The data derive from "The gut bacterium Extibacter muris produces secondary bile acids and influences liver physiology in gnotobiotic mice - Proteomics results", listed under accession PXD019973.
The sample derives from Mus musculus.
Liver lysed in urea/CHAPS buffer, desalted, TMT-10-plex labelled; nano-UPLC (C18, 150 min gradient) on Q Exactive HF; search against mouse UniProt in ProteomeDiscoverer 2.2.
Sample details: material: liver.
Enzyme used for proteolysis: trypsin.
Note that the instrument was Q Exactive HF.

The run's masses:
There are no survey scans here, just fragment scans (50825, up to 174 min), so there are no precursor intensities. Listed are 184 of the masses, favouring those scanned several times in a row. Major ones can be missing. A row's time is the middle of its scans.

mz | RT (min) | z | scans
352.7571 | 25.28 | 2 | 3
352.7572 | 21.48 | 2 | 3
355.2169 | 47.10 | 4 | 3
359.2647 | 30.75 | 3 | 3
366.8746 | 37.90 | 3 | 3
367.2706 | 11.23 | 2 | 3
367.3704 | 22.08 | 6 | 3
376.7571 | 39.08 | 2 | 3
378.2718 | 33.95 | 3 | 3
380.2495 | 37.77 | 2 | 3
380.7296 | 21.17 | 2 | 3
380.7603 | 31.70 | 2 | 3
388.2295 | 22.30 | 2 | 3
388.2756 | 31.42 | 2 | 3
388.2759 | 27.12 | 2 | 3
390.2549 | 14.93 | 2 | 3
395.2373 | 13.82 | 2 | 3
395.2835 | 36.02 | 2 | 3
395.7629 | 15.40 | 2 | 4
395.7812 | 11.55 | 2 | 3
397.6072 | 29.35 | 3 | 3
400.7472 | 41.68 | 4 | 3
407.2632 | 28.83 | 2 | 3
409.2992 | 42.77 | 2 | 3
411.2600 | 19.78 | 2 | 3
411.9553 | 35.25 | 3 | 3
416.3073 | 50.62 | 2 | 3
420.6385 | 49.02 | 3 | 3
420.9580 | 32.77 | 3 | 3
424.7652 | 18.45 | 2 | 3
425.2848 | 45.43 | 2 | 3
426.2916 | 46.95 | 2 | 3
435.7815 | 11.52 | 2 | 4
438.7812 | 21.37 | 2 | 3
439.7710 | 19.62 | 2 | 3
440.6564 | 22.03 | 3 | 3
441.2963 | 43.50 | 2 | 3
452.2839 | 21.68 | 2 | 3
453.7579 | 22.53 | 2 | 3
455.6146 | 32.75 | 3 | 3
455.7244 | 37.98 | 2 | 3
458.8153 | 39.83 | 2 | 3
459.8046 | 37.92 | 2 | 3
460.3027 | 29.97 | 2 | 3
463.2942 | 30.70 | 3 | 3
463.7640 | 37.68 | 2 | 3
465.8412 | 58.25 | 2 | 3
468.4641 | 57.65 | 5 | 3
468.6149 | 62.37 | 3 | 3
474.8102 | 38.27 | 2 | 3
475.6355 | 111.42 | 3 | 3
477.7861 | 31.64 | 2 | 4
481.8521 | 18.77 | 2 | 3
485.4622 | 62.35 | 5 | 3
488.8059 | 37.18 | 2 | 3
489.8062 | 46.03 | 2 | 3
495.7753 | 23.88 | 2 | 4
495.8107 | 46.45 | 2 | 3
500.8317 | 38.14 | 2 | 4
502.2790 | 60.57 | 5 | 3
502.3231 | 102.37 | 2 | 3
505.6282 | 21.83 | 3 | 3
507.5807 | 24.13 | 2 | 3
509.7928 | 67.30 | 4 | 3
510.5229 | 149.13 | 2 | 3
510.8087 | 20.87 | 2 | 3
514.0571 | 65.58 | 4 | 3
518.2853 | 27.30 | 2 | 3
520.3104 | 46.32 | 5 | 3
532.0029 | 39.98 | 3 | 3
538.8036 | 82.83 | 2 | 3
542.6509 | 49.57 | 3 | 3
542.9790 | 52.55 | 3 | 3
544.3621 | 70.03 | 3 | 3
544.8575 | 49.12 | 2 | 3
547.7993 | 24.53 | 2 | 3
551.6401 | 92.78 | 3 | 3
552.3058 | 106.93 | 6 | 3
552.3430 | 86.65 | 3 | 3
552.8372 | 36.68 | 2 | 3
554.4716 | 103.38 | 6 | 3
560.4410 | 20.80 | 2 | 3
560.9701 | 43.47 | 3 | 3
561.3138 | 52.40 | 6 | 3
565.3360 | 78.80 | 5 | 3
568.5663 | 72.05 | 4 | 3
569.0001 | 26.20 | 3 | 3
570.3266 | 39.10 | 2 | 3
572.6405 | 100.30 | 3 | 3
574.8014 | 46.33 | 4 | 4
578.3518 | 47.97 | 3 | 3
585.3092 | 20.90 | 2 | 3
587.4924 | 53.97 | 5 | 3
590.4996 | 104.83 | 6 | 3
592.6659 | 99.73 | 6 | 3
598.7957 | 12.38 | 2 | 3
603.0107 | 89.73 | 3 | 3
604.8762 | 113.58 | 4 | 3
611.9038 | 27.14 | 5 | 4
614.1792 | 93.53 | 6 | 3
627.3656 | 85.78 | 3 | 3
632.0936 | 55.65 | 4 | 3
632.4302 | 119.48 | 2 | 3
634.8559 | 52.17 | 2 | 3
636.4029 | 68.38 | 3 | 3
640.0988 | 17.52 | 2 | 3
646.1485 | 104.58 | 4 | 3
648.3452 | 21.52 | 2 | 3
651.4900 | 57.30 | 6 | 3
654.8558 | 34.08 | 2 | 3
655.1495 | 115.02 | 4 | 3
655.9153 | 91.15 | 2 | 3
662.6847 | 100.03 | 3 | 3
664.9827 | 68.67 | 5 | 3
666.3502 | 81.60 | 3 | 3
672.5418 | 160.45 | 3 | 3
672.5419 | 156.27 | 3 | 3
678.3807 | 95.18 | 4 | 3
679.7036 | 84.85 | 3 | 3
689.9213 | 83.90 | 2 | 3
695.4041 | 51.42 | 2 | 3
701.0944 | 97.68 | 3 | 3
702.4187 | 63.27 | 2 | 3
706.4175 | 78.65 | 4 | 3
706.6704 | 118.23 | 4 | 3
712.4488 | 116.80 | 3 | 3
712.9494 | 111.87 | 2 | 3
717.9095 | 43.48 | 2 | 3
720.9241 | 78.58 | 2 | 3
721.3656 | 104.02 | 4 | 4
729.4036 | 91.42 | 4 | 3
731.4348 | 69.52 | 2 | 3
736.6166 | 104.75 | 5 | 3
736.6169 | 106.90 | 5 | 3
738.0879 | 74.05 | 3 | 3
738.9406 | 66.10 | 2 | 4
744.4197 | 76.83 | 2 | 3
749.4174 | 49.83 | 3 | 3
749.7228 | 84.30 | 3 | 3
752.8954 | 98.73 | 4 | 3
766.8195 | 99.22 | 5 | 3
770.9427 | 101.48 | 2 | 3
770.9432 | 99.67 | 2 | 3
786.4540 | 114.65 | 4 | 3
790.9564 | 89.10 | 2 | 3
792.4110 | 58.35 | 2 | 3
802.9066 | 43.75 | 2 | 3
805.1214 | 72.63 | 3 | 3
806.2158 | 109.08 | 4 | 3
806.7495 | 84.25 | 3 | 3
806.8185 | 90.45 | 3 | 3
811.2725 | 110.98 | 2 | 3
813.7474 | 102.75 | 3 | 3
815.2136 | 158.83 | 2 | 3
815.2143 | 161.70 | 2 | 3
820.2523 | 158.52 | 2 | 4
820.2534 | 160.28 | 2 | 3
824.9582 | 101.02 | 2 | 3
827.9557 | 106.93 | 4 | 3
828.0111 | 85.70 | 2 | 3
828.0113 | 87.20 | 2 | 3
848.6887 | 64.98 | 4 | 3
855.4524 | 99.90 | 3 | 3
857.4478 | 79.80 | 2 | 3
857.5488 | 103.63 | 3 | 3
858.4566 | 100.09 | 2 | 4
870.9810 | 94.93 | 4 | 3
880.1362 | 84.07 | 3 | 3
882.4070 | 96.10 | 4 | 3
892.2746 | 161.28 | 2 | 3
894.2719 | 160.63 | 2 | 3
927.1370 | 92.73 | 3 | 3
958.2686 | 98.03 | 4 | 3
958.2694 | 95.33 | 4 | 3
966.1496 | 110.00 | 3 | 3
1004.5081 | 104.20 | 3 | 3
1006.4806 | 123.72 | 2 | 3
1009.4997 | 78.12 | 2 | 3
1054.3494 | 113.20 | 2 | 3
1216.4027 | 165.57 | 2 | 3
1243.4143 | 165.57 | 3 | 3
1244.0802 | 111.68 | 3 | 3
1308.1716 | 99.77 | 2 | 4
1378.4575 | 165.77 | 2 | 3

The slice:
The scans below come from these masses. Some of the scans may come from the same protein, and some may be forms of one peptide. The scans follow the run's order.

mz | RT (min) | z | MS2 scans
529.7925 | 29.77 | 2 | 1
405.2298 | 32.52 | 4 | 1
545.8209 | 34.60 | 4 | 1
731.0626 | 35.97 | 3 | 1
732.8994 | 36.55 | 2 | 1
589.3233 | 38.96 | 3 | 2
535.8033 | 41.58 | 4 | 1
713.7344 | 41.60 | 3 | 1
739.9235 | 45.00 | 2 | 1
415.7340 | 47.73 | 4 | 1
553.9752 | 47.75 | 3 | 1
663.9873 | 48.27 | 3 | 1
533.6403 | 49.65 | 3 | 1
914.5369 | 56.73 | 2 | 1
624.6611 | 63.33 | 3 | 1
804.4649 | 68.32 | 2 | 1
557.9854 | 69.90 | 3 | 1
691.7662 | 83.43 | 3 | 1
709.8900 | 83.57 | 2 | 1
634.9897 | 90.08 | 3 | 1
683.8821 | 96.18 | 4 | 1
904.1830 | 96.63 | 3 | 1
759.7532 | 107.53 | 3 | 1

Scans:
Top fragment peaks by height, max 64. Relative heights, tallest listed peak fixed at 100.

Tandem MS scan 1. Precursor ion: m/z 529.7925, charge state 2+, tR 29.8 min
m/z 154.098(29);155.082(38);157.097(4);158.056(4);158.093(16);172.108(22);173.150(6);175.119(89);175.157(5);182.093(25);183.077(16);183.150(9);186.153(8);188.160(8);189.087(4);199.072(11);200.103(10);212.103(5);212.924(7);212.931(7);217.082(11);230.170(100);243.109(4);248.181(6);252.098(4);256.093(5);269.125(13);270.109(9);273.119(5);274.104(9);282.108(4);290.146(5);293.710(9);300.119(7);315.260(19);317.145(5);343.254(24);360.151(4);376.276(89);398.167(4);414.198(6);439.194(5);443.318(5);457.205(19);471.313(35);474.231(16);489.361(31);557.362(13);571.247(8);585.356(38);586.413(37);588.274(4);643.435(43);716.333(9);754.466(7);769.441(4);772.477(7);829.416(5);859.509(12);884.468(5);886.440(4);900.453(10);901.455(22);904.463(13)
Peak annotations:
* 175.119 = y1
* 290.146 = y2
* 474.231 = y4
* 588.274 = y5
* 716.333 = y6
* 343.254 = b1
* 471.313 = b2
* 585.356 = b3
* 769.441 = b5
* 884.468 = b6
* 158.093 = y1-NH3
* 273.119 = y2-NH3
* 360.151 = y3-NH3
* 457.205 = y4-NH3
* 571.247 = y5-NH3
* 315.260 = a1
* 443.318 = a2
* 557.362 = a3
* 282.108 = int(PSD-H2O)
* 300.119 = int(PSD)
* 230.170 = intact tag
Top hit: (tmt)-LQNPSDR (confident)
Protein: Vesicle-associated membrane protein-associated protein A (Vapa, Q9WV55)

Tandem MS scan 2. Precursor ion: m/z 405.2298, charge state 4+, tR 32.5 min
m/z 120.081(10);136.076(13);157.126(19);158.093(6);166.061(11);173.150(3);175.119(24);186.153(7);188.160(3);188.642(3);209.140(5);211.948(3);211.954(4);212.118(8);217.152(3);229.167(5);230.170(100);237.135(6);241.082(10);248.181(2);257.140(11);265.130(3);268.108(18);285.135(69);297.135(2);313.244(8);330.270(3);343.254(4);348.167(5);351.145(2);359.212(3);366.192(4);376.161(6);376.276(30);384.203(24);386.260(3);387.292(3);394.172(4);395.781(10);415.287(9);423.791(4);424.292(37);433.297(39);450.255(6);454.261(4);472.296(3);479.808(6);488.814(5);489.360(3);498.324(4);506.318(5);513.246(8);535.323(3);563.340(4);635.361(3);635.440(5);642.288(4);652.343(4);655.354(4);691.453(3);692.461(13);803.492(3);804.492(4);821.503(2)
Peak annotations:
* 376.276 = y1
* 188.642 = y1²⁺
* 433.297 = y2
* 217.152 = y2²⁺
* 395.781 = y3²⁺
* 424.292 = y4²⁺
* 488.814 = y5²⁺
* 285.135 = b2
* 384.203 = b3
* 513.246 = b4
* 642.288 = b5
* 415.287 = y2-H2O
* 479.808 = y5-H2O²⁺
* 366.192 = b3-H2O
* 257.140 = a2
* 209.140 = int(HV-CO)
* 237.135 = int(HV)
* 120.081 = imm. F
* 230.170 = intact tag
Top hit: FHVEEEGK(tmt)GK(tmt) (confident)
Protein: Phosphoglycerate kinase 1 (Pgk1, P09411) (or a close relative)

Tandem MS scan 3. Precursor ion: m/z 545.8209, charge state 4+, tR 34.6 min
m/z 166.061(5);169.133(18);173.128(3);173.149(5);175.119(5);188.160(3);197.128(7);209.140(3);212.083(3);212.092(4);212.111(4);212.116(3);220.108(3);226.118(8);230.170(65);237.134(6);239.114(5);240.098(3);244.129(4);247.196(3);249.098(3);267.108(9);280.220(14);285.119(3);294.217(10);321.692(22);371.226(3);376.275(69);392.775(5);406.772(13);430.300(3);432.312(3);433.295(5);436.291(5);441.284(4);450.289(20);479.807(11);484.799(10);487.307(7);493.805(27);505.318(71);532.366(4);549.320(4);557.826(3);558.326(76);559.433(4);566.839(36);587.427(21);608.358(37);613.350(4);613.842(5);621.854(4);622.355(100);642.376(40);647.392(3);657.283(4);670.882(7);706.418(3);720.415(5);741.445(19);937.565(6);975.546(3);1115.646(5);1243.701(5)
Peak annotations:
* 376.275 = y1
* 505.318 = y2
* 642.376 = y3
* 321.692 = y3²⁺
* 741.445 = y4
* 371.226 = y4²⁺
* 937.565 = y6
* 587.427 = b1
* 294.217 = b1²⁺
* 406.772 = b3²⁺
* 450.289 = b4²⁺
* 493.805 = b5²⁺
* 1115.646 = b6
* 558.326 = b6²⁺
* 1243.701 = b7
* 622.355 = b7²⁺
* 670.882 = b8²⁺
* 720.415 = b9²⁺
* 487.307 = y2-H2O
* 441.284 = b4-H2O²⁺
* 484.799 = b5-H2O²⁺
* 549.320 = b6-H2O²⁺
* 613.350 = b7-H2O²⁺
* 613.842 = b7-NH3²⁺
* 559.433 = a1
* 169.133 = int(PV-CO)
* 197.128 = int(PV)
* 209.140 = int(VH-CO)
* 226.118 = int(PQ)
* 237.134 = int(VH)
* 239.114 = int(HE-CO)
* 249.098 = int(HE-H2O)
* 267.108 = int(HE)
* 657.283 = int(PQSSEQ)
* 230.170 = intact tag
Top hit: (tmt)-K(tmt)PQSSEQPVVHEK(tmt) (confident)
Protein: Calpastatin (Cast, P51125)

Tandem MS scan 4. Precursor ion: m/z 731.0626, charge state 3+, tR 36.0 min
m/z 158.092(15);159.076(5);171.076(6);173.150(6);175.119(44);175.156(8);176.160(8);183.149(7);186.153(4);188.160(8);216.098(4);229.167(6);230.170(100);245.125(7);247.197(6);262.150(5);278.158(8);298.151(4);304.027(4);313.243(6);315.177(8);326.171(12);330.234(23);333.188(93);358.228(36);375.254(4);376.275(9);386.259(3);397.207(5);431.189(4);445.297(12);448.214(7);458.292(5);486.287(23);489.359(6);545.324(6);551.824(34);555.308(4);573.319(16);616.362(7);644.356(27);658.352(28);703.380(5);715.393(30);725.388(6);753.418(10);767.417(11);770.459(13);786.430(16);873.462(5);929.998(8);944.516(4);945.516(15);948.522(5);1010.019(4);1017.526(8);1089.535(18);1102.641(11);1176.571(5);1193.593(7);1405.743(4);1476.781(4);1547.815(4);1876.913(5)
Peak annotations:
* 175.119 = y1
* 262.150 = y2
* 333.188 = y3
* 448.214 = y4
* 658.352 = y6
* 1102.641 = y8
* 551.824 = y8²⁺
* 1405.743 = y11
* 703.380 = y11²⁺
* 1476.781 = y12
* 1547.815 = y13
* 358.228 = b1
* 486.287 = b2
* 573.319 = b3
* 644.356 = b4
* 715.393 = b5
* 786.430 = b6
* 873.462 = b7
* 1089.535 = b9
* 1176.571 = b10
* 767.417 = b11²⁺
* 929.998 = b14²⁺
* 158.092 = y1-NH3
* 245.125 = y2-NH3
* 315.177 = y3-H2O
* 431.189 = y4-NH3
* 216.098 = y4-NH3²⁺
* 555.308 = b3-H2O
* 330.234 = a1
* 458.292 = a2
* 545.324 = a3
* 616.362 = a4
* 725.388 = parent-NH3³⁺
* 159.076 = int(SA)
* 326.171 = int(PID)
* 397.207 = int(PIDA)
* 445.297 = int(SK(tmt))
* 230.170 = intact tag
Top hit: (tmt)-QQSAAASTDSK(tmt)PIDASR (confident)
Protein: Aminoacyl tRNA synthase complex-interacting multifunctional protein 1 (Aimp1, P31230)

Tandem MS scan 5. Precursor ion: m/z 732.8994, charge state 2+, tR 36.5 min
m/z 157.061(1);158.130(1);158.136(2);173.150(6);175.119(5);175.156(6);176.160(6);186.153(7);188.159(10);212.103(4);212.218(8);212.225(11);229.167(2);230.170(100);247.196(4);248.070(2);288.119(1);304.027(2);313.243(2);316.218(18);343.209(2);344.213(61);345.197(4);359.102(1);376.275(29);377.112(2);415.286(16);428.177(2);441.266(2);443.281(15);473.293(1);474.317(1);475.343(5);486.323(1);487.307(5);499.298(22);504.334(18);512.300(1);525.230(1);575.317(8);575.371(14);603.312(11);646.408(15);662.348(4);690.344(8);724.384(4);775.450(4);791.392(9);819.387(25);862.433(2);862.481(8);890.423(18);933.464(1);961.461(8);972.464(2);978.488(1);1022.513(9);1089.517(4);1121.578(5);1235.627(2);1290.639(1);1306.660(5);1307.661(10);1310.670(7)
Peak annotations:
* 376.275 = y1
* 504.334 = y2
* 575.371 = y3
* 646.408 = y4
* 775.450 = y5
* 862.481 = y6
* 1022.513 = y7
* 1121.578 = y8
* 344.213 = b1
* 443.281 = b2
* 603.312 = b3
* 690.344 = b4
* 819.387 = b5
* 890.423 = b6
* 961.461 = b7
* 1089.517 = b8
* 486.323 = y2-H2O
* 487.307 = y2-NH3
* 316.218 = a1
* 415.286 = a2
* 575.317 = a3
* 662.348 = a4
* 791.392 = a5
* 862.433 = a6
* 933.464 = a7
* 724.384 = parent-NH3²⁺
* 248.070 = int(C(cam)S)
* 288.119 = int(SEA)
* 359.102 = int(C(cam)SE-H2O)
* 377.112 = int(C(cam)SE)
* 230.170 = intact tag
Top hit: (tmt)-NVC(cam)SEAAQK(tmt) (confident)
Protein: Ribulose-phosphate 3-epimerase (Rpe, Q8VEE0)

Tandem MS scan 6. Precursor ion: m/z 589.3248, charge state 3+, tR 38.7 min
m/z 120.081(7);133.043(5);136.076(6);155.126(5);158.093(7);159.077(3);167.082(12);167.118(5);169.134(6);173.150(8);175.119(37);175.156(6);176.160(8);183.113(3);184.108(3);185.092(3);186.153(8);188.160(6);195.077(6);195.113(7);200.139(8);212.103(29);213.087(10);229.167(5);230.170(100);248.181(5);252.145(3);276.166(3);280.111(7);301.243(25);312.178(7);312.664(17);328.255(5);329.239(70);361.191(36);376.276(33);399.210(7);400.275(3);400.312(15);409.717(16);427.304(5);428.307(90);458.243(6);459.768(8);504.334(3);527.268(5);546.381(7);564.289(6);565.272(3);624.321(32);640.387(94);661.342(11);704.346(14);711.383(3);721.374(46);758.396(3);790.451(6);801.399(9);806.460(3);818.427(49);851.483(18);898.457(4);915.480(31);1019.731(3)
Peak annotations:
* 175.119 = y1
* 312.178 = y2
* 399.210 = y3
* 527.268 = y4
* 624.321 = y5
* 312.664 = y5²⁺
* 721.374 = y6
* 361.191 = y6²⁺
* 818.427 = y7
* 409.717 = y7²⁺
* 915.480 = y8
* 458.243 = y8²⁺
* 329.239 = b1
* 428.307 = b2
* 640.387 = b4
* 851.483 = b6
* 158.093 = y1-NH3
* 704.346 = y6-NH3
* 801.399 = y7-NH3
* 898.457 = y8-NH3
* 301.243 = a1
* 400.312 = a2
* 167.118 = int(PP-CO)
* 184.108 = int(PN-CO)
* 185.092 = int(PD-CO)
* 195.113 = int(PP)
* 212.103 = int(PN)
* 213.087 = int(PD)
* 230.170 = intact tag
Top hit: (tmt)-VVPDPNPPPPQSHR (confident)
Protein: ERBB receptor feedback inhibitor 1 (Errfi1, Q99JZ7)

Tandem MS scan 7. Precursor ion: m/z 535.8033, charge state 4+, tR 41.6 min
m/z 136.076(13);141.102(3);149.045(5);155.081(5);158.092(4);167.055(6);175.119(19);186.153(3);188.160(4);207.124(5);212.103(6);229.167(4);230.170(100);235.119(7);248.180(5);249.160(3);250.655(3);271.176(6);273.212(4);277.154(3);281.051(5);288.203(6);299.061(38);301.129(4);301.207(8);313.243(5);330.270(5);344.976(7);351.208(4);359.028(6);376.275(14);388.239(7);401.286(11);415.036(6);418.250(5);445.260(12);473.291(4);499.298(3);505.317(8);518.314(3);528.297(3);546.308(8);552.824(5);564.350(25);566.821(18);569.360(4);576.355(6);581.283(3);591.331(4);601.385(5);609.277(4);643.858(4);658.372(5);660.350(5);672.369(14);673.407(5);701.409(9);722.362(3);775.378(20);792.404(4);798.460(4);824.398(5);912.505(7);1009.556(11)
Peak annotations:
* 376.275 = y1
* 505.317 = y2
* 576.355 = y3
* 673.407 = y4
* 418.250 = b2
* 824.398 = b5
* 591.331 = b6²⁺
* 136.076 = imm. Y
* 230.170 = intact tag
Top hit: (tmt)-STYQDK(tmt)PSTPAEK(tmt) as its M+1 isotope (fairly confident)
Protein: Calpastatin (Cast, P51125)

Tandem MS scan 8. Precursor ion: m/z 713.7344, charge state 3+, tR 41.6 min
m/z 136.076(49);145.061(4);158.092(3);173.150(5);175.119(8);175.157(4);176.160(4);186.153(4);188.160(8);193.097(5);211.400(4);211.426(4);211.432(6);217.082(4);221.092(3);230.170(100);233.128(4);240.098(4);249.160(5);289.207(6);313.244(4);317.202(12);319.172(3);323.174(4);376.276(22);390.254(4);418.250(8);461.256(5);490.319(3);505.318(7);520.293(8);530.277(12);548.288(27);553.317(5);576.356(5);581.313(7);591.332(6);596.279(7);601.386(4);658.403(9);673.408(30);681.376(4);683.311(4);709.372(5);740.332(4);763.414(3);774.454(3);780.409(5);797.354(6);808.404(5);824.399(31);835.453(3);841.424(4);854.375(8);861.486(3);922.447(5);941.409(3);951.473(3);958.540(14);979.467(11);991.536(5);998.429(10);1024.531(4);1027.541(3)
Peak annotations:
* 376.276 = y1
* 505.318 = y2
* 576.356 = y3
* 673.408 = y4
* 774.454 = y5
* 861.486 = y6
* 958.540 = y7
* 658.403 = y8²⁺
* 317.202 = b1
* 418.250 = b2
* 581.313 = b3
* 709.372 = b4
* 824.399 = b5
* 591.332 = b6²⁺
* 289.207 = a1
* 390.254 = a2
* 553.317 = a3
* 681.376 = a4
* 136.076 = imm. Y
* 230.170 = intact tag
Top hit: (tmt)-STYQDK(tmt)PSTPAEK(tmt) (confident)
Protein: Calpastatin (Cast, P51125)

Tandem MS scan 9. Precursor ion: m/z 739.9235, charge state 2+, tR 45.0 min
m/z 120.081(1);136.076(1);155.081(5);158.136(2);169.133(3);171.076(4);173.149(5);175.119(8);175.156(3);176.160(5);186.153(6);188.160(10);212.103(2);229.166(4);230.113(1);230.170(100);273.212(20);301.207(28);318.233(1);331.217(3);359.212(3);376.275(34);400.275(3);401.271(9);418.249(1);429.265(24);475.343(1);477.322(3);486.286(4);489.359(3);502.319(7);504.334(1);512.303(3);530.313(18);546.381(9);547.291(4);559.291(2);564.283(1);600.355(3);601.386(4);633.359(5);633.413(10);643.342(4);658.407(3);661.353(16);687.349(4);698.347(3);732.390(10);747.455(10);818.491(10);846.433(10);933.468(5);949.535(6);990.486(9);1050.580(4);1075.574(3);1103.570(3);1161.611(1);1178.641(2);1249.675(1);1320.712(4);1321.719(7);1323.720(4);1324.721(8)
Peak annotations:
* 376.275 = y1
* 489.359 = y2
* 546.381 = y3
* 633.413 = y4
* 747.455 = y5
* 818.491 = y6
* 949.535 = y7
* 1050.580 = y8
* 1178.641 = y9
* 301.207 = b1
* 429.265 = b2
* 530.313 = b3
* 661.353 = b4
* 732.390 = b5
* 846.433 = b6
* 933.468 = b7
* 990.486 = b8
* 1103.570 = b9
* 1161.611 = y9-NH3
* 512.303 = b3-H2O
* 643.342 = b4-H2O
* 273.212 = a1
* 401.271 = a2
* 502.319 = a3
* 633.359 = a4
* 1075.574 = a9
* 212.103 = int(QT-H2O)
* 230.113 = int(QT)
* 230.170 = intact tag
Top hit: (tmt)-AQTMANSGIK(tmt) (confident)
Protein: Aminoacyl tRNA synthase complex-interacting multifunctional protein 1 (Aimp1, P31230)

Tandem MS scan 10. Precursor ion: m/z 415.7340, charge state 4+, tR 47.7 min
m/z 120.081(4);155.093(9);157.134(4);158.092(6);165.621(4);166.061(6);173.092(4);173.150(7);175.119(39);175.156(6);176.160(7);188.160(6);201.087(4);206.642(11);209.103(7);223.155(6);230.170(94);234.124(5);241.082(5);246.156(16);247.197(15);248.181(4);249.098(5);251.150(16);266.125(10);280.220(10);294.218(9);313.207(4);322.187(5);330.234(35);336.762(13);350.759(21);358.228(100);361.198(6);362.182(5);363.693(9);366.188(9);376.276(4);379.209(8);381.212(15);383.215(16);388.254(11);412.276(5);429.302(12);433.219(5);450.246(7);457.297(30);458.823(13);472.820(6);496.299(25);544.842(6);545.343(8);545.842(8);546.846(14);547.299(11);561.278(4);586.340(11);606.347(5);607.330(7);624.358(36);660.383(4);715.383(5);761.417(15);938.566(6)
Peak annotations:
* 175.119 = y1
* 246.156 = y2
* 383.215 = y3
* 496.299 = y4
* 624.358 = y5
* 761.417 = y6
* 381.212 = y6²⁺
* 358.228 = b1
* 457.297 = b2
* 586.340 = b3
* 715.383 = b4
* 158.092 = y1-NH3
* 366.188 = y3-NH3
* 607.330 = y5-NH3
* 330.234 = a1
* 429.302 = a2
* 173.092 = int(EA-CO)
* 201.087 = int(EA)
* 209.103 = int(HA)
* 223.155 = int(LH-CO)
* 251.150 = int(LH)
* 266.125 = int(HQ)
* 322.187 = int(ALH)
* 379.209 = int(LHQ)
* 450.246 = int(ALHQ)
* 230.170 = intact tag
Top hit: (tmt)-QVEEALHQLHAR (confident)
Protein: 26S proteasome non-ATPase regulatory subunit 9 (Psmd9, Q9CR00)

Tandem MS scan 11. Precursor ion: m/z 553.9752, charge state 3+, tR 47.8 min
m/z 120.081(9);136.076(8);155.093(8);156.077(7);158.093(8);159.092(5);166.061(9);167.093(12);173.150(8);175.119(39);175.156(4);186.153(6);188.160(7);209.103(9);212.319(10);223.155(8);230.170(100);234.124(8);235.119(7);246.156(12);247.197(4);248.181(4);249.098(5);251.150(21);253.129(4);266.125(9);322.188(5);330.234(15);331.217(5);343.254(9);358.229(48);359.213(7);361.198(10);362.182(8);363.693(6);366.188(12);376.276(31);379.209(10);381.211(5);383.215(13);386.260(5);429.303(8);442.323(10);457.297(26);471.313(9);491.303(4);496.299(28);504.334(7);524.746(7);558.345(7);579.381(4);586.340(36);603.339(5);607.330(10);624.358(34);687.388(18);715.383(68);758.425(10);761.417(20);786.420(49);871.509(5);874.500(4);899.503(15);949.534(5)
Same neutral mass as scan 10, in a different charge state and at about the same time. Shared peaks include that scan's b4, y1, y2, y3, y4, y5, y6 and y6²⁺.
Peak annotations:
* 175.119 = y1
* 246.156 = y2
* 383.215 = y3
* 496.299 = y4
* 624.358 = y5
* 761.417 = y6
* 381.211 = y6²⁺
* 874.500 = y7
* 358.229 = b1
* 457.297 = b2
* 586.340 = b3
* 715.383 = b4
* 786.420 = b5
* 899.503 = b6
* 158.093 = y1-NH3
* 366.188 = y3-NH3
* 607.330 = y5-NH3
* 330.234 = a1
* 429.303 = a2
* 558.345 = a3
* 687.388 = a4
* 758.425 = a5
* 871.509 = a6
* 209.103 = int(HA)
* 223.155 = int(LH-CO)
* 251.150 = int(LH)
* 266.125 = int(HQ)
* 322.188 = int(ALH)
* 379.209 = int(LHQ)
* 230.170 = intact tag
Top hit: (tmt)-QVEEALHQLHAR (confident)
Protein: 26S proteasome non-ATPase regulatory subunit 9 (Psmd9, Q9CR00)

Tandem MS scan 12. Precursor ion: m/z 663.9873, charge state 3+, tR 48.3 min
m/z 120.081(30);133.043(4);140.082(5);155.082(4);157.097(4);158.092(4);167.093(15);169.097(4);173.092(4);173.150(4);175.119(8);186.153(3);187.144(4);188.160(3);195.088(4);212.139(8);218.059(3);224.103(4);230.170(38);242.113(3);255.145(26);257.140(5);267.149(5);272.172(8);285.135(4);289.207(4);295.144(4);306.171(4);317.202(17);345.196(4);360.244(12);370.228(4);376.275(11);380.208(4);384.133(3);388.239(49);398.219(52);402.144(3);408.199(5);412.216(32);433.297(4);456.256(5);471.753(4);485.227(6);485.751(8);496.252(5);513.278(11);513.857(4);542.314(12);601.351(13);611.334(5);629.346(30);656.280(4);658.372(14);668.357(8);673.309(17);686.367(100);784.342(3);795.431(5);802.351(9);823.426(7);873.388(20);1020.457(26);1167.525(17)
Peak annotations:
* 175.119 = y1
* 272.172 = y2
* 456.256 = y4
* 513.278 = y5
* 257.140 = y5²⁺
* 673.309 = y6
* 802.351 = y7
* 873.388 = y8
* 1020.457 = y9
* 1167.525 = y10
* 317.202 = b1
* 388.239 = b2
* 542.314 = b4
* 629.346 = b5
* 686.367 = b6
* 823.426 = b7
* 412.216 = b7²⁺
* 485.751 = b8²⁺
* 158.092 = y1-NH3
* 255.145 = y2-NH3
* 496.252 = y5-NH3
* 656.280 = y6-NH3
* 784.342 = y7-H2O
* 370.228 = b2-H2O
* 611.334 = b5-H2O
* 668.357 = b6-H2O
* 289.207 = a1
* 360.244 = a2
* 601.351 = a5
* 658.372 = a6
* 795.431 = a7
* 155.082 = int(PG)
* 167.093 = int(GH-CO)
* 169.097 = int(AP)
* 195.088 = int(GH)
* 218.059 = int(C(cam)G)
* 224.103 = int(PGS-H2O)
* 242.113 = int(PGS)
* 267.149 = int(FF-CO)
* 285.135 = int(HF)
* 295.144 = int(FF)
* 402.144 = int(C(cam)GPS)
* 120.081 = imm. F
* 133.043 = imm. C(cam)
* 230.170 = intact tag
Top hit: (tmt)-SAPGSGHFFAEC(cam)GPSPR (confident)
Protein: ERBB receptor feedback inhibitor 1 (Errfi1, Q99JZ7)

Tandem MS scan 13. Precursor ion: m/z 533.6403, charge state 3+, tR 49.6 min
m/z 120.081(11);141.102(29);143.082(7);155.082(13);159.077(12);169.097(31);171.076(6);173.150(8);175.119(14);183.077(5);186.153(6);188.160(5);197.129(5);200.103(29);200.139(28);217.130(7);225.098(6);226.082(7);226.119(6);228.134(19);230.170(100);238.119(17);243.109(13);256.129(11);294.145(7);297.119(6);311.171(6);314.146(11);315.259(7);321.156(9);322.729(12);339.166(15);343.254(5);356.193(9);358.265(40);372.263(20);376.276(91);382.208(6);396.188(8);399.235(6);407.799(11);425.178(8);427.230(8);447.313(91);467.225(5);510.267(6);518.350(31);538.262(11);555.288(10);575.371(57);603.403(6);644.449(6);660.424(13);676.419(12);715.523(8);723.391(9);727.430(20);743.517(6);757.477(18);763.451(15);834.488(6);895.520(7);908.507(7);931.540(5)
Peak annotations:
* 376.276 = y1
* 447.313 = y2
* 518.350 = y3
* 575.371 = y4
* 676.419 = y5
* 763.451 = y6
* 834.488 = y7
* 931.540 = y8
* 200.103 = b3
* 555.288 = b6
* 358.265 = y1-H2O
* 425.178 = b5-NH3
* 538.262 = b6-NH3
* 238.119 = int(PAS-H2O)
* 256.129 = int(PAS)
* 314.146 = int(AQN)
* 356.193 = int(QNI)
* 427.230 = int(AQNI)
* 230.170 = intact tag
Top hit: GAAQNIIPASTGAAK(tmt) (confident)
Protein: Glyceraldehyde-3-phosphate dehydrogenase (Gapdh, P16858)

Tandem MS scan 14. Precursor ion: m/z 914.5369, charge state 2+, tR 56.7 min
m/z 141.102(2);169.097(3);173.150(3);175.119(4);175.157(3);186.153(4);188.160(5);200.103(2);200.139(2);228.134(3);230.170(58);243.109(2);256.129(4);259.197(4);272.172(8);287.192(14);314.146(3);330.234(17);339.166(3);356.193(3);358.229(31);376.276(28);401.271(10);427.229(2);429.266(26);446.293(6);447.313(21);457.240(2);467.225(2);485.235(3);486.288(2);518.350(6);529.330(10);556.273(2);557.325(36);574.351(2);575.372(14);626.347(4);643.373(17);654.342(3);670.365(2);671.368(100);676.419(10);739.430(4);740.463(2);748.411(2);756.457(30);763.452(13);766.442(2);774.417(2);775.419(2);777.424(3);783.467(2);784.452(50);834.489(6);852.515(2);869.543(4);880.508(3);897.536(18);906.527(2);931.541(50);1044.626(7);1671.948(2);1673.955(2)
Compared with scan 13, this peptide measures about 229.16 Da heavier. Recurring here: scan 13's y1, y2, y3, y4, y5, y6, y7 and y8. Moved by the same mass: that scan's b3 to 429.266, b6 to 784.452.
Peak annotations:
* 376.276 = y1
* 447.313 = y2
* 518.350 = y3
* 575.372 = y4
* 676.419 = y5
* 763.452 = y6
* 834.489 = y7
* 931.541 = y8
* 1044.626 = y9
* 287.192 = b1
* 358.229 = b2
* 429.266 = b3
* 557.325 = b4
* 671.368 = b5
* 784.452 = b6
* 897.536 = b7
* 654.342 = b5-NH3
* 766.442 = b6-H2O
* 880.508 = b7-NH3
* 259.197 = a1
* 330.234 = a2
* 401.271 = a3
* 529.330 = a4
* 643.373 = a5
* 756.457 = a6
* 869.543 = a7
* 141.102 = int(PA-CO)
* 169.097 = int(PA)
* 200.103 = int(AQ)
* 200.139 = int(NI-CO)
* 228.134 = int(NI)
* 243.109 = int(QN)
* 256.129 = int(PAS)
* 314.146 = int(AQN)
* 356.193 = int(QNI)
* 427.229 = int(AQNI)
* 485.235 = int(PASTGA)
* 230.170 = intact tag
Top hit: (tmt)-GAAQNIIPASTGAAK(tmt) (confident)
Protein: Glyceraldehyde-3-phosphate dehydrogenase (Gapdh, P16858)

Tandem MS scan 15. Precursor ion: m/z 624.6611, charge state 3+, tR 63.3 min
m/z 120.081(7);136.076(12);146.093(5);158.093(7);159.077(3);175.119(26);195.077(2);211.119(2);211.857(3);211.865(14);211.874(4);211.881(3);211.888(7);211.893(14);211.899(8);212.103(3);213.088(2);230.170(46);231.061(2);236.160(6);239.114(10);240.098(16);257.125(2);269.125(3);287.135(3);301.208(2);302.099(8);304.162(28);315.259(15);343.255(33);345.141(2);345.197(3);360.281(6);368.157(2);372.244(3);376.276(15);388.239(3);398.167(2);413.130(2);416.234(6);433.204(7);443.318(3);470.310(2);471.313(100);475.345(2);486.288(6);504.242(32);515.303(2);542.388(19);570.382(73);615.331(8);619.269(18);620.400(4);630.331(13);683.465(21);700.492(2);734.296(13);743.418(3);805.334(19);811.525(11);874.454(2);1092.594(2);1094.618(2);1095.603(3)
Peak annotations:
* 175.119 = y1
* 304.162 = y2
* 433.204 = y3
* 504.242 = y4
* 619.269 = y5
* 734.296 = y6
* 805.334 = y7
* 343.255 = b1
* 471.313 = b2
* 570.382 = b3
* 683.465 = b4
* 811.525 = b5
* 158.093 = y1-NH3
* 287.135 = y2-NH3
* 315.259 = a1
* 443.318 = a2
* 542.388 = a3
* 231.061 = int(DD)
* 257.125 = int(QQ)
* 302.099 = int(ADD)
* 230.170 = intact tag
Top hit: (tmt)-IQVLQQQADDAEER (confident)
Protein: Isoform 2 of Tropomyosin alpha-3 chain (Tpm3, P21107-2) (or a close relative)

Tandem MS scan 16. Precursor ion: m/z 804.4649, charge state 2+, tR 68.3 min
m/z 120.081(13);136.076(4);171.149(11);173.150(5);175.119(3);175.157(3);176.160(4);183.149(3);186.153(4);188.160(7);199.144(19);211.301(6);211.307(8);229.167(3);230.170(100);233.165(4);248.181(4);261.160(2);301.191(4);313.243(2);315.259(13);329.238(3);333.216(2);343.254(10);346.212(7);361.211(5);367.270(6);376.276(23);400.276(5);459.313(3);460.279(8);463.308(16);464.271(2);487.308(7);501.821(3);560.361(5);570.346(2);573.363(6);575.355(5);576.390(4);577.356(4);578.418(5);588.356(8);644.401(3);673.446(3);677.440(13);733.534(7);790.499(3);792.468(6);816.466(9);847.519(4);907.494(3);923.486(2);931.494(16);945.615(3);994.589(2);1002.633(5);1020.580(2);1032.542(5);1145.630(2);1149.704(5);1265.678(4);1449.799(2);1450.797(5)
Peak annotations:
* 376.276 = y1
* 463.308 = y2
* 576.390 = y3
* 677.440 = y4
* 792.468 = y5
* 907.494 = y6
* 1020.580 = y7
* 1265.678 = y10
* 343.254 = b1
* 400.276 = b2
* 487.308 = b3
* 588.356 = b4
* 816.466 = b6
* 931.494 = b7
* 1032.542 = b8
* 1145.630 = b9
* 570.346 = b4-H2O
* 315.259 = a1
* 459.313 = a3
* 560.361 = a4
* 230.170 = intact tag
Top hit: (tmt)-IGSTIDDTISK(tmt) (confident)
Protein: Clathrin interactor 1 (Clint1, Q99KN9)

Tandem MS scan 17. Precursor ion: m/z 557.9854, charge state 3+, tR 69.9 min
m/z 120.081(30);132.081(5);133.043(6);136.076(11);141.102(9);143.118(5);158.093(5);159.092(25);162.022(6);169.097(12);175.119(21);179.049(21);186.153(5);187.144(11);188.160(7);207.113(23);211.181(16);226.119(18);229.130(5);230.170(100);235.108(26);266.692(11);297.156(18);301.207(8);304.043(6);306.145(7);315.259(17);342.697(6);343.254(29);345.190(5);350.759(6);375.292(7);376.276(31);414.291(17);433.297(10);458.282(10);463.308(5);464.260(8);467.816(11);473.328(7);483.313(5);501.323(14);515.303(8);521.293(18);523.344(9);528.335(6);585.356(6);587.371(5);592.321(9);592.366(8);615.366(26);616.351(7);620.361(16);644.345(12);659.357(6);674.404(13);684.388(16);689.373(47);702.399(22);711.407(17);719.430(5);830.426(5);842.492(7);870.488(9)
Peak annotations:
* 175.119 = y1
* 464.260 = y4
* 592.321 = y5
* 689.373 = y6
* 345.190 = y6²⁺
* 343.254 = b1
* 414.291 = b2
* 501.323 = b3
* 615.366 = b4
* 702.399 = b5
* 870.488 = b7
* 158.093 = y1-NH3
* 229.130 = y2-NH3
* 483.313 = b3-H2O
* 684.388 = b5-H2O
* 315.259 = a1
* 473.328 = a3
* 587.371 = a4
* 674.404 = a5
* 842.492 = a7
* 297.156 = int(PQA)
* 120.081 = imm. F
* 230.170 = intact tag
Top hit: (tmt)-LASNSPALPQAFAR (confident)
Protein: a variant or close relative of 26S proteasome non-ATPase regulatory subunit 9 (Psmd9, Q9CR00)

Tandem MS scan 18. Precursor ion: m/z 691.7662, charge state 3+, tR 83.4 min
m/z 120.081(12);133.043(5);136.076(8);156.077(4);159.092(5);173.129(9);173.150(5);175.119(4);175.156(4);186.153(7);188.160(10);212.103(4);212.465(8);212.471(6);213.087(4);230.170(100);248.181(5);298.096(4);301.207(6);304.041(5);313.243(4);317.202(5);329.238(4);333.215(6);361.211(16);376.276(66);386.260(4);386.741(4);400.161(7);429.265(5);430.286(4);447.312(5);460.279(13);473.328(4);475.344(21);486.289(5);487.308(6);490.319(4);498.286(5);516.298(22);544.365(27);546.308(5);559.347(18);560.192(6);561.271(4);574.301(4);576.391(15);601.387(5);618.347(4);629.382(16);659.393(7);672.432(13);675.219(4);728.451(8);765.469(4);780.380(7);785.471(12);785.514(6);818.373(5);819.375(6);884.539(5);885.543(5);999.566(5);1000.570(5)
Peak annotations:
* 376.276 = y1
* 447.312 = y2
* 544.365 = y3
* 361.211 = b1
* 460.279 = b2
* 559.347 = b3
* 672.432 = b4
* 785.514 = b5
* 765.469 = b9²⁺
* 430.286 = y2-NH3
* 333.215 = a1
* 133.043 = imm. C(cam)
* 230.170 = intact tag
Top hit: (tmt)-MVVLLC(cam)NLK(tmt)PAK(tmt) (confident)
Protein: Aminoacyl tRNA synthase complex-interacting multifunctional protein 1 (Aimp1, P31230)

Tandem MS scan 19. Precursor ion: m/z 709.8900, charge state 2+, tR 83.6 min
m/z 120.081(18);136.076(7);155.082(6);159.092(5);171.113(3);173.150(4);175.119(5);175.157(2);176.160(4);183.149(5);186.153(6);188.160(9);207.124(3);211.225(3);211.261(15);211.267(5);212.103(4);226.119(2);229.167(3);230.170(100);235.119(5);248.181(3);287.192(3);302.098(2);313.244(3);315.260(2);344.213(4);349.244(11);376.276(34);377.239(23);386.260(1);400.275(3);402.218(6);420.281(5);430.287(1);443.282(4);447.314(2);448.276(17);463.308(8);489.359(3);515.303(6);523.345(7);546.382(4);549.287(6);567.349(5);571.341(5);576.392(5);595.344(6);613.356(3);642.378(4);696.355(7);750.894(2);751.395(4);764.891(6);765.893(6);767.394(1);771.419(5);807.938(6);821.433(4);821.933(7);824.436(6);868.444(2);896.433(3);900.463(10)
Peak annotations:
* 376.276 = y1
* 523.345 = y2
* 824.436 = y5
* 377.239 = b1
* 448.276 = b2
* 595.344 = b3
* 767.394 = b5
* 896.433 = b6
* 349.244 = a1
* 420.281 = a2
* 567.349 = a3
* 868.444 = a6
* 302.098 = int(N(deam)GE)
* 120.081 = imm. F
* 230.170 = intact tag
Top hit: (tmt)-FAFN(deam)GEFK(tmt) (fairly confident)
Protein: Inorganic pyrophosphatase 2, mitochondrial (Ppa2, Q91VM9)

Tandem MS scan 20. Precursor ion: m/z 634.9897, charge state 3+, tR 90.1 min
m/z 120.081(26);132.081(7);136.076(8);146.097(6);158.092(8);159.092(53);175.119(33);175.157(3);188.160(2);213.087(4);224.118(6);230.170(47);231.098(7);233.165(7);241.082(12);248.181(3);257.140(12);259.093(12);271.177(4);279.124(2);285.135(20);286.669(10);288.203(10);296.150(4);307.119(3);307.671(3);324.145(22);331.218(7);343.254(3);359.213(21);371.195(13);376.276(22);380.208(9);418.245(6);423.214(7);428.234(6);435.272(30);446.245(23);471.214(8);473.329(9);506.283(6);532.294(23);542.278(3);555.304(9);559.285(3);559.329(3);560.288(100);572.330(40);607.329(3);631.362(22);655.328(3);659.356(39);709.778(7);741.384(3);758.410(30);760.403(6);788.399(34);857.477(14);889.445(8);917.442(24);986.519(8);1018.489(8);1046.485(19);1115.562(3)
Peak annotations:
* 175.119 = y1
* 288.203 = y2
* 435.272 = y3
* 572.330 = y4
* 286.669 = y4²⁺
* 758.410 = y5
* 857.477 = y6
* 986.519 = y7
* 1115.562 = y8
* 359.213 = b1
* 446.245 = b2
* 560.288 = b3
* 659.356 = b4
* 788.399 = b5
* 917.442 = b6
* 1046.485 = b7
* 158.092 = y1-NH3
* 271.177 = y2-NH3
* 555.304 = y4-NH3
* 741.384 = y5-NH3
* 371.195 = y5-NH3²⁺
* 428.234 = b2-H2O
* 542.278 = b3-H2O
* 331.218 = a1
* 532.294 = a3
* 631.362 = a4
* 760.403 = a5
* 889.445 = a6
* 1018.489 = a7
* 231.098 = int(EE-CO)
* 241.082 = int(EE-H2O)
* 257.140 = int(HF-CO)
* 259.093 = int(EE)
* 285.135 = int(HF)
* 296.150 = int(WH-CO)
* 324.145 = int(WH)
* 423.214 = int(VWH)
* 471.214 = int(WHF)
* 120.081 = imm. F
* 159.092 = imm. W
* 230.170 = intact tag
Top hit: (tmt)-ESNVEEEVWHFLR (confident)
Protein: Inorganic pyrophosphatase 2, mitochondrial (Ppa2, Q91VM9)

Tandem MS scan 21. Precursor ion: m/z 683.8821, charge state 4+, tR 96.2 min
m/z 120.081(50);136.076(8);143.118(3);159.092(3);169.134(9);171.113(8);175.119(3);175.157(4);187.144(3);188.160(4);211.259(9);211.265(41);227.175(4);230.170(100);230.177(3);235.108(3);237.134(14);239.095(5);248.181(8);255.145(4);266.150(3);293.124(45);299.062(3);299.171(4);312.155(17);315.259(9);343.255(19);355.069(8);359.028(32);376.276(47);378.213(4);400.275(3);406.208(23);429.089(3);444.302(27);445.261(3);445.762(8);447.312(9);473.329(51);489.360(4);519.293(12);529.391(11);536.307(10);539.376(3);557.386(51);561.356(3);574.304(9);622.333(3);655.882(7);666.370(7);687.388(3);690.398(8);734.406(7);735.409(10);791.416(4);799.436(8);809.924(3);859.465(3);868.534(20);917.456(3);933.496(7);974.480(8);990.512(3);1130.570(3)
Peak annotations:
* 376.276 = y1
* 447.312 = y2
* 561.356 = y3
* 690.398 = y4
* 974.480 = y6
* 666.370 = y7²⁺
* 809.924 = y10²⁺
* 859.465 = y11²⁺
* 622.333 = y12³⁺
* 990.512 = y13²⁺
* 343.255 = b1
* 444.302 = b2
* 557.386 = b3
* 868.534 = b6
* 539.376 = b3-H2O
* 315.259 = a1
* 529.391 = a3
* 312.155 = int(PVD)
* 120.081 = imm. F
* 230.170 = intact tag
Top hit: (tmt)-ITLPVDFVTADK(tmt)FDENAK(tmt), carrying a sodium ion in place of a proton (+21.982 Da) at an undetermined site (fairly confident)
Protein: Phosphoglycerate kinase 1 (Pgk1, P09411)

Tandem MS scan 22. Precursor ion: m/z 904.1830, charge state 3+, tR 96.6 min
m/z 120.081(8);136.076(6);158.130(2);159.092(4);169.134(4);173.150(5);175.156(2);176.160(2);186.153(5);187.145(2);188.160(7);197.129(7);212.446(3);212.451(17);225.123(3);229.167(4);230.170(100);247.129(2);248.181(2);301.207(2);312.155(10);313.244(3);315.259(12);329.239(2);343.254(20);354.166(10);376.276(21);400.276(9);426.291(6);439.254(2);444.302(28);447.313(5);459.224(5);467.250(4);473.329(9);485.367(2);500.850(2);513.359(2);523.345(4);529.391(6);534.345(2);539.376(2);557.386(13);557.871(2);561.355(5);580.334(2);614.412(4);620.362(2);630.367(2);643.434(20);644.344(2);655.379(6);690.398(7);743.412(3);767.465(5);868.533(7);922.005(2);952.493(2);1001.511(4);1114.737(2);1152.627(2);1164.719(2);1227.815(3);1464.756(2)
Relative to scan 21, the neutral mass is about 21.97 Da lighter. Shared peaks include scan 21's b1, b2, b3, b6, y1, y2, y3 and y4. Shifted by that mass, divided by the ion's charge: that scan's y6 to 952.493, y7²⁺ to 655.379.
Peak annotations:
* 376.276 = y1
* 447.313 = y2
* 561.355 = y3
* 690.398 = y4
* 952.493 = y6
* 655.379 = y7²⁺
* 922.005 = y12²⁺
* 343.254 = b1
* 444.302 = b2
* 557.386 = b3
* 868.533 = b6
* 426.291 = b2-H2O
* 539.376 = b3-H2O
* 315.259 = a1
* 529.391 = a3
* 312.155 = int(PVD)
* 459.224 = int(PVDF)
* 620.362 = int(DK(tmt)F)
* 120.081 = imm. F
* 230.170 = intact tag
Top hit: (tmt)-ITLPVDFVTADK(tmt)FDENAK(tmt) (confident)
Protein: Phosphoglycerate kinase 1 (Pgk1, P09411)

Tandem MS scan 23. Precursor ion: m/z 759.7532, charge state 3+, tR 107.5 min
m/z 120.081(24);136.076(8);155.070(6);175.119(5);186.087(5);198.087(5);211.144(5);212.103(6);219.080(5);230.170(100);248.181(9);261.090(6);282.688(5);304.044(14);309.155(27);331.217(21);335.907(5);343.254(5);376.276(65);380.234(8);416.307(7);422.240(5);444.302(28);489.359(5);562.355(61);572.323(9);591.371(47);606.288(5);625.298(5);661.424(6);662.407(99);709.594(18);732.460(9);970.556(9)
Peak annotations:
* 376.276 = y1
* 562.355 = y2
* 661.424 = y3
* 732.460 = y4
* 331.217 = b1
* 444.302 = b2
* 591.371 = b3
* 662.407 = b4
* 970.556 = b7
* 416.307 = a2
* 212.103 = int(PN)
* 261.090 = int(ME)
* 309.155 = int(PPN)
* 422.240 = int(PPNI)
* 120.081 = imm. F
* 230.170 = intact tag
Top hit: (tmt)-TIFAPPNISDMEAVWK(tmt) (confident)
Protein: Vesicle-associated membrane protein-associated protein A (Vapa, Q9WV55)

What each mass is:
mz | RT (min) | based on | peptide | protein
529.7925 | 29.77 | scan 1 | (tmt)-LQNPSDR | Vapa
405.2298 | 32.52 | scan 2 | FHVEEEGK(tmt)GK(tmt) | Pgk1 (or a close relative)
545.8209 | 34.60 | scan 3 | (tmt)-K(tmt)PQSSEQPVVHEK(tmt) | Cast
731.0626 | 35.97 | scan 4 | (tmt)-QQSAAASTDSK(tmt)PIDASR | Aimp1
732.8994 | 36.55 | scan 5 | (tmt)-NVC(cam)SEAAQK(tmt) | Rpe
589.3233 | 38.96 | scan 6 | (tmt)-VVPDPNPPPPQSHR | Errfi1
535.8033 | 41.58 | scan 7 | (tmt)-STYQDK(tmt)PSTPAEK(tmt) as its M+1 isotope | Cast
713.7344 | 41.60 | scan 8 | (tmt)-STYQDK(tmt)PSTPAEK(tmt) | Cast
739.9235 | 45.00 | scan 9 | (tmt)-AQTMANSGIK(tmt) | Aimp1
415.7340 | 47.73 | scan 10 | (tmt)-QVEEALHQLHAR | Psmd9
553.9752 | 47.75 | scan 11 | (tmt)-QVEEALHQLHAR | Psmd9
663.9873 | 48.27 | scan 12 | (tmt)-SAPGSGHFFAEC(cam)GPSPR | Errfi1
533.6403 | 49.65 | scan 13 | GAAQNIIPASTGAAK(tmt) | Gapdh
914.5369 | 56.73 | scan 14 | (tmt)-GAAQNIIPASTGAAK(tmt) | Gapdh
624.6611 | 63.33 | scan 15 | (tmt)-IQVLQQQADDAEER | Tpm3 (or a close relative)
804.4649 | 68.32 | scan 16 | (tmt)-IGSTIDDTISK(tmt) | Clint1
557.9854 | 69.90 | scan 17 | (tmt)-LASNSPALPQAFAR | a variant or close relative of Psmd9
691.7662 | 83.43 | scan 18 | (tmt)-MVVLLC(cam)NLK(tmt)PAK(tmt) | Aimp1
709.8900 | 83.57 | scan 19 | (tmt)-FAFN(deam)GEFK(tmt) | Ppa2
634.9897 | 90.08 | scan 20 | (tmt)-ESNVEEEVWHFLR | Ppa2
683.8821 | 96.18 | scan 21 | (tmt)-ITLPVDFVTADK(tmt)FDENAK(tmt), carrying a sodium ion in place of a proton (+21.982 Da) at an undetermined site | Pgk1
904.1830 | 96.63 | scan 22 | (tmt)-ITLPVDFVTADK(tmt)FDENAK(tmt) | Pgk1
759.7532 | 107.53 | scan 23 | (tmt)-TIFAPPNISDMEAVWK(tmt) | Vapa

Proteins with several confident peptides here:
- Scans 1 and 23: 2 peptides of Vesicle-associated membrane protein-associated protein A (Vapa, Q9WV55). These scans cover residues 39-45 and 99-114 of its 249 residues.
- Scans 2, 21 and 22: 2 peptides of Phosphoglycerate kinase 1 (Pgk1, P09411). These scans cover residues 124-133 and 280-297 of its 417 residues. 1 of the peptides could also come from a close relative.
- Scans 3, 7 and 8: 2 peptides of Calpastatin (Cast, P51125). These scans cover residues 117-129 and 459-471 of its 788 residues.
- Scans 4, 9 and 18: 3 peptides of Aminoacyl tRNA synthase complex-interacting multifunctional protein 1 (Aimp1, P31230). These scans cover residues 136-152, 204-215 and 301-310 of its 310 residues.
- Scans 6 and 12: 2 peptides of ERBB receptor feedback inhibitor 1 (Errfi1, Q99JZ7). These scans cover residues 72-88 and 231-244 of its 461 residues.
- Scans 10, 11 and 17: 2 peptides of 26S proteasome non-ATPase regulatory subunit 9 (Psmd9, Q9CR00) or of its close relatives.
- Scans 19 and 20: 2 peptides of Inorganic pyrophosphatase 2, mitochondrial (Ppa2, Q91VM9). These scans cover residues 247-254 and 317-329 of its 330 residues.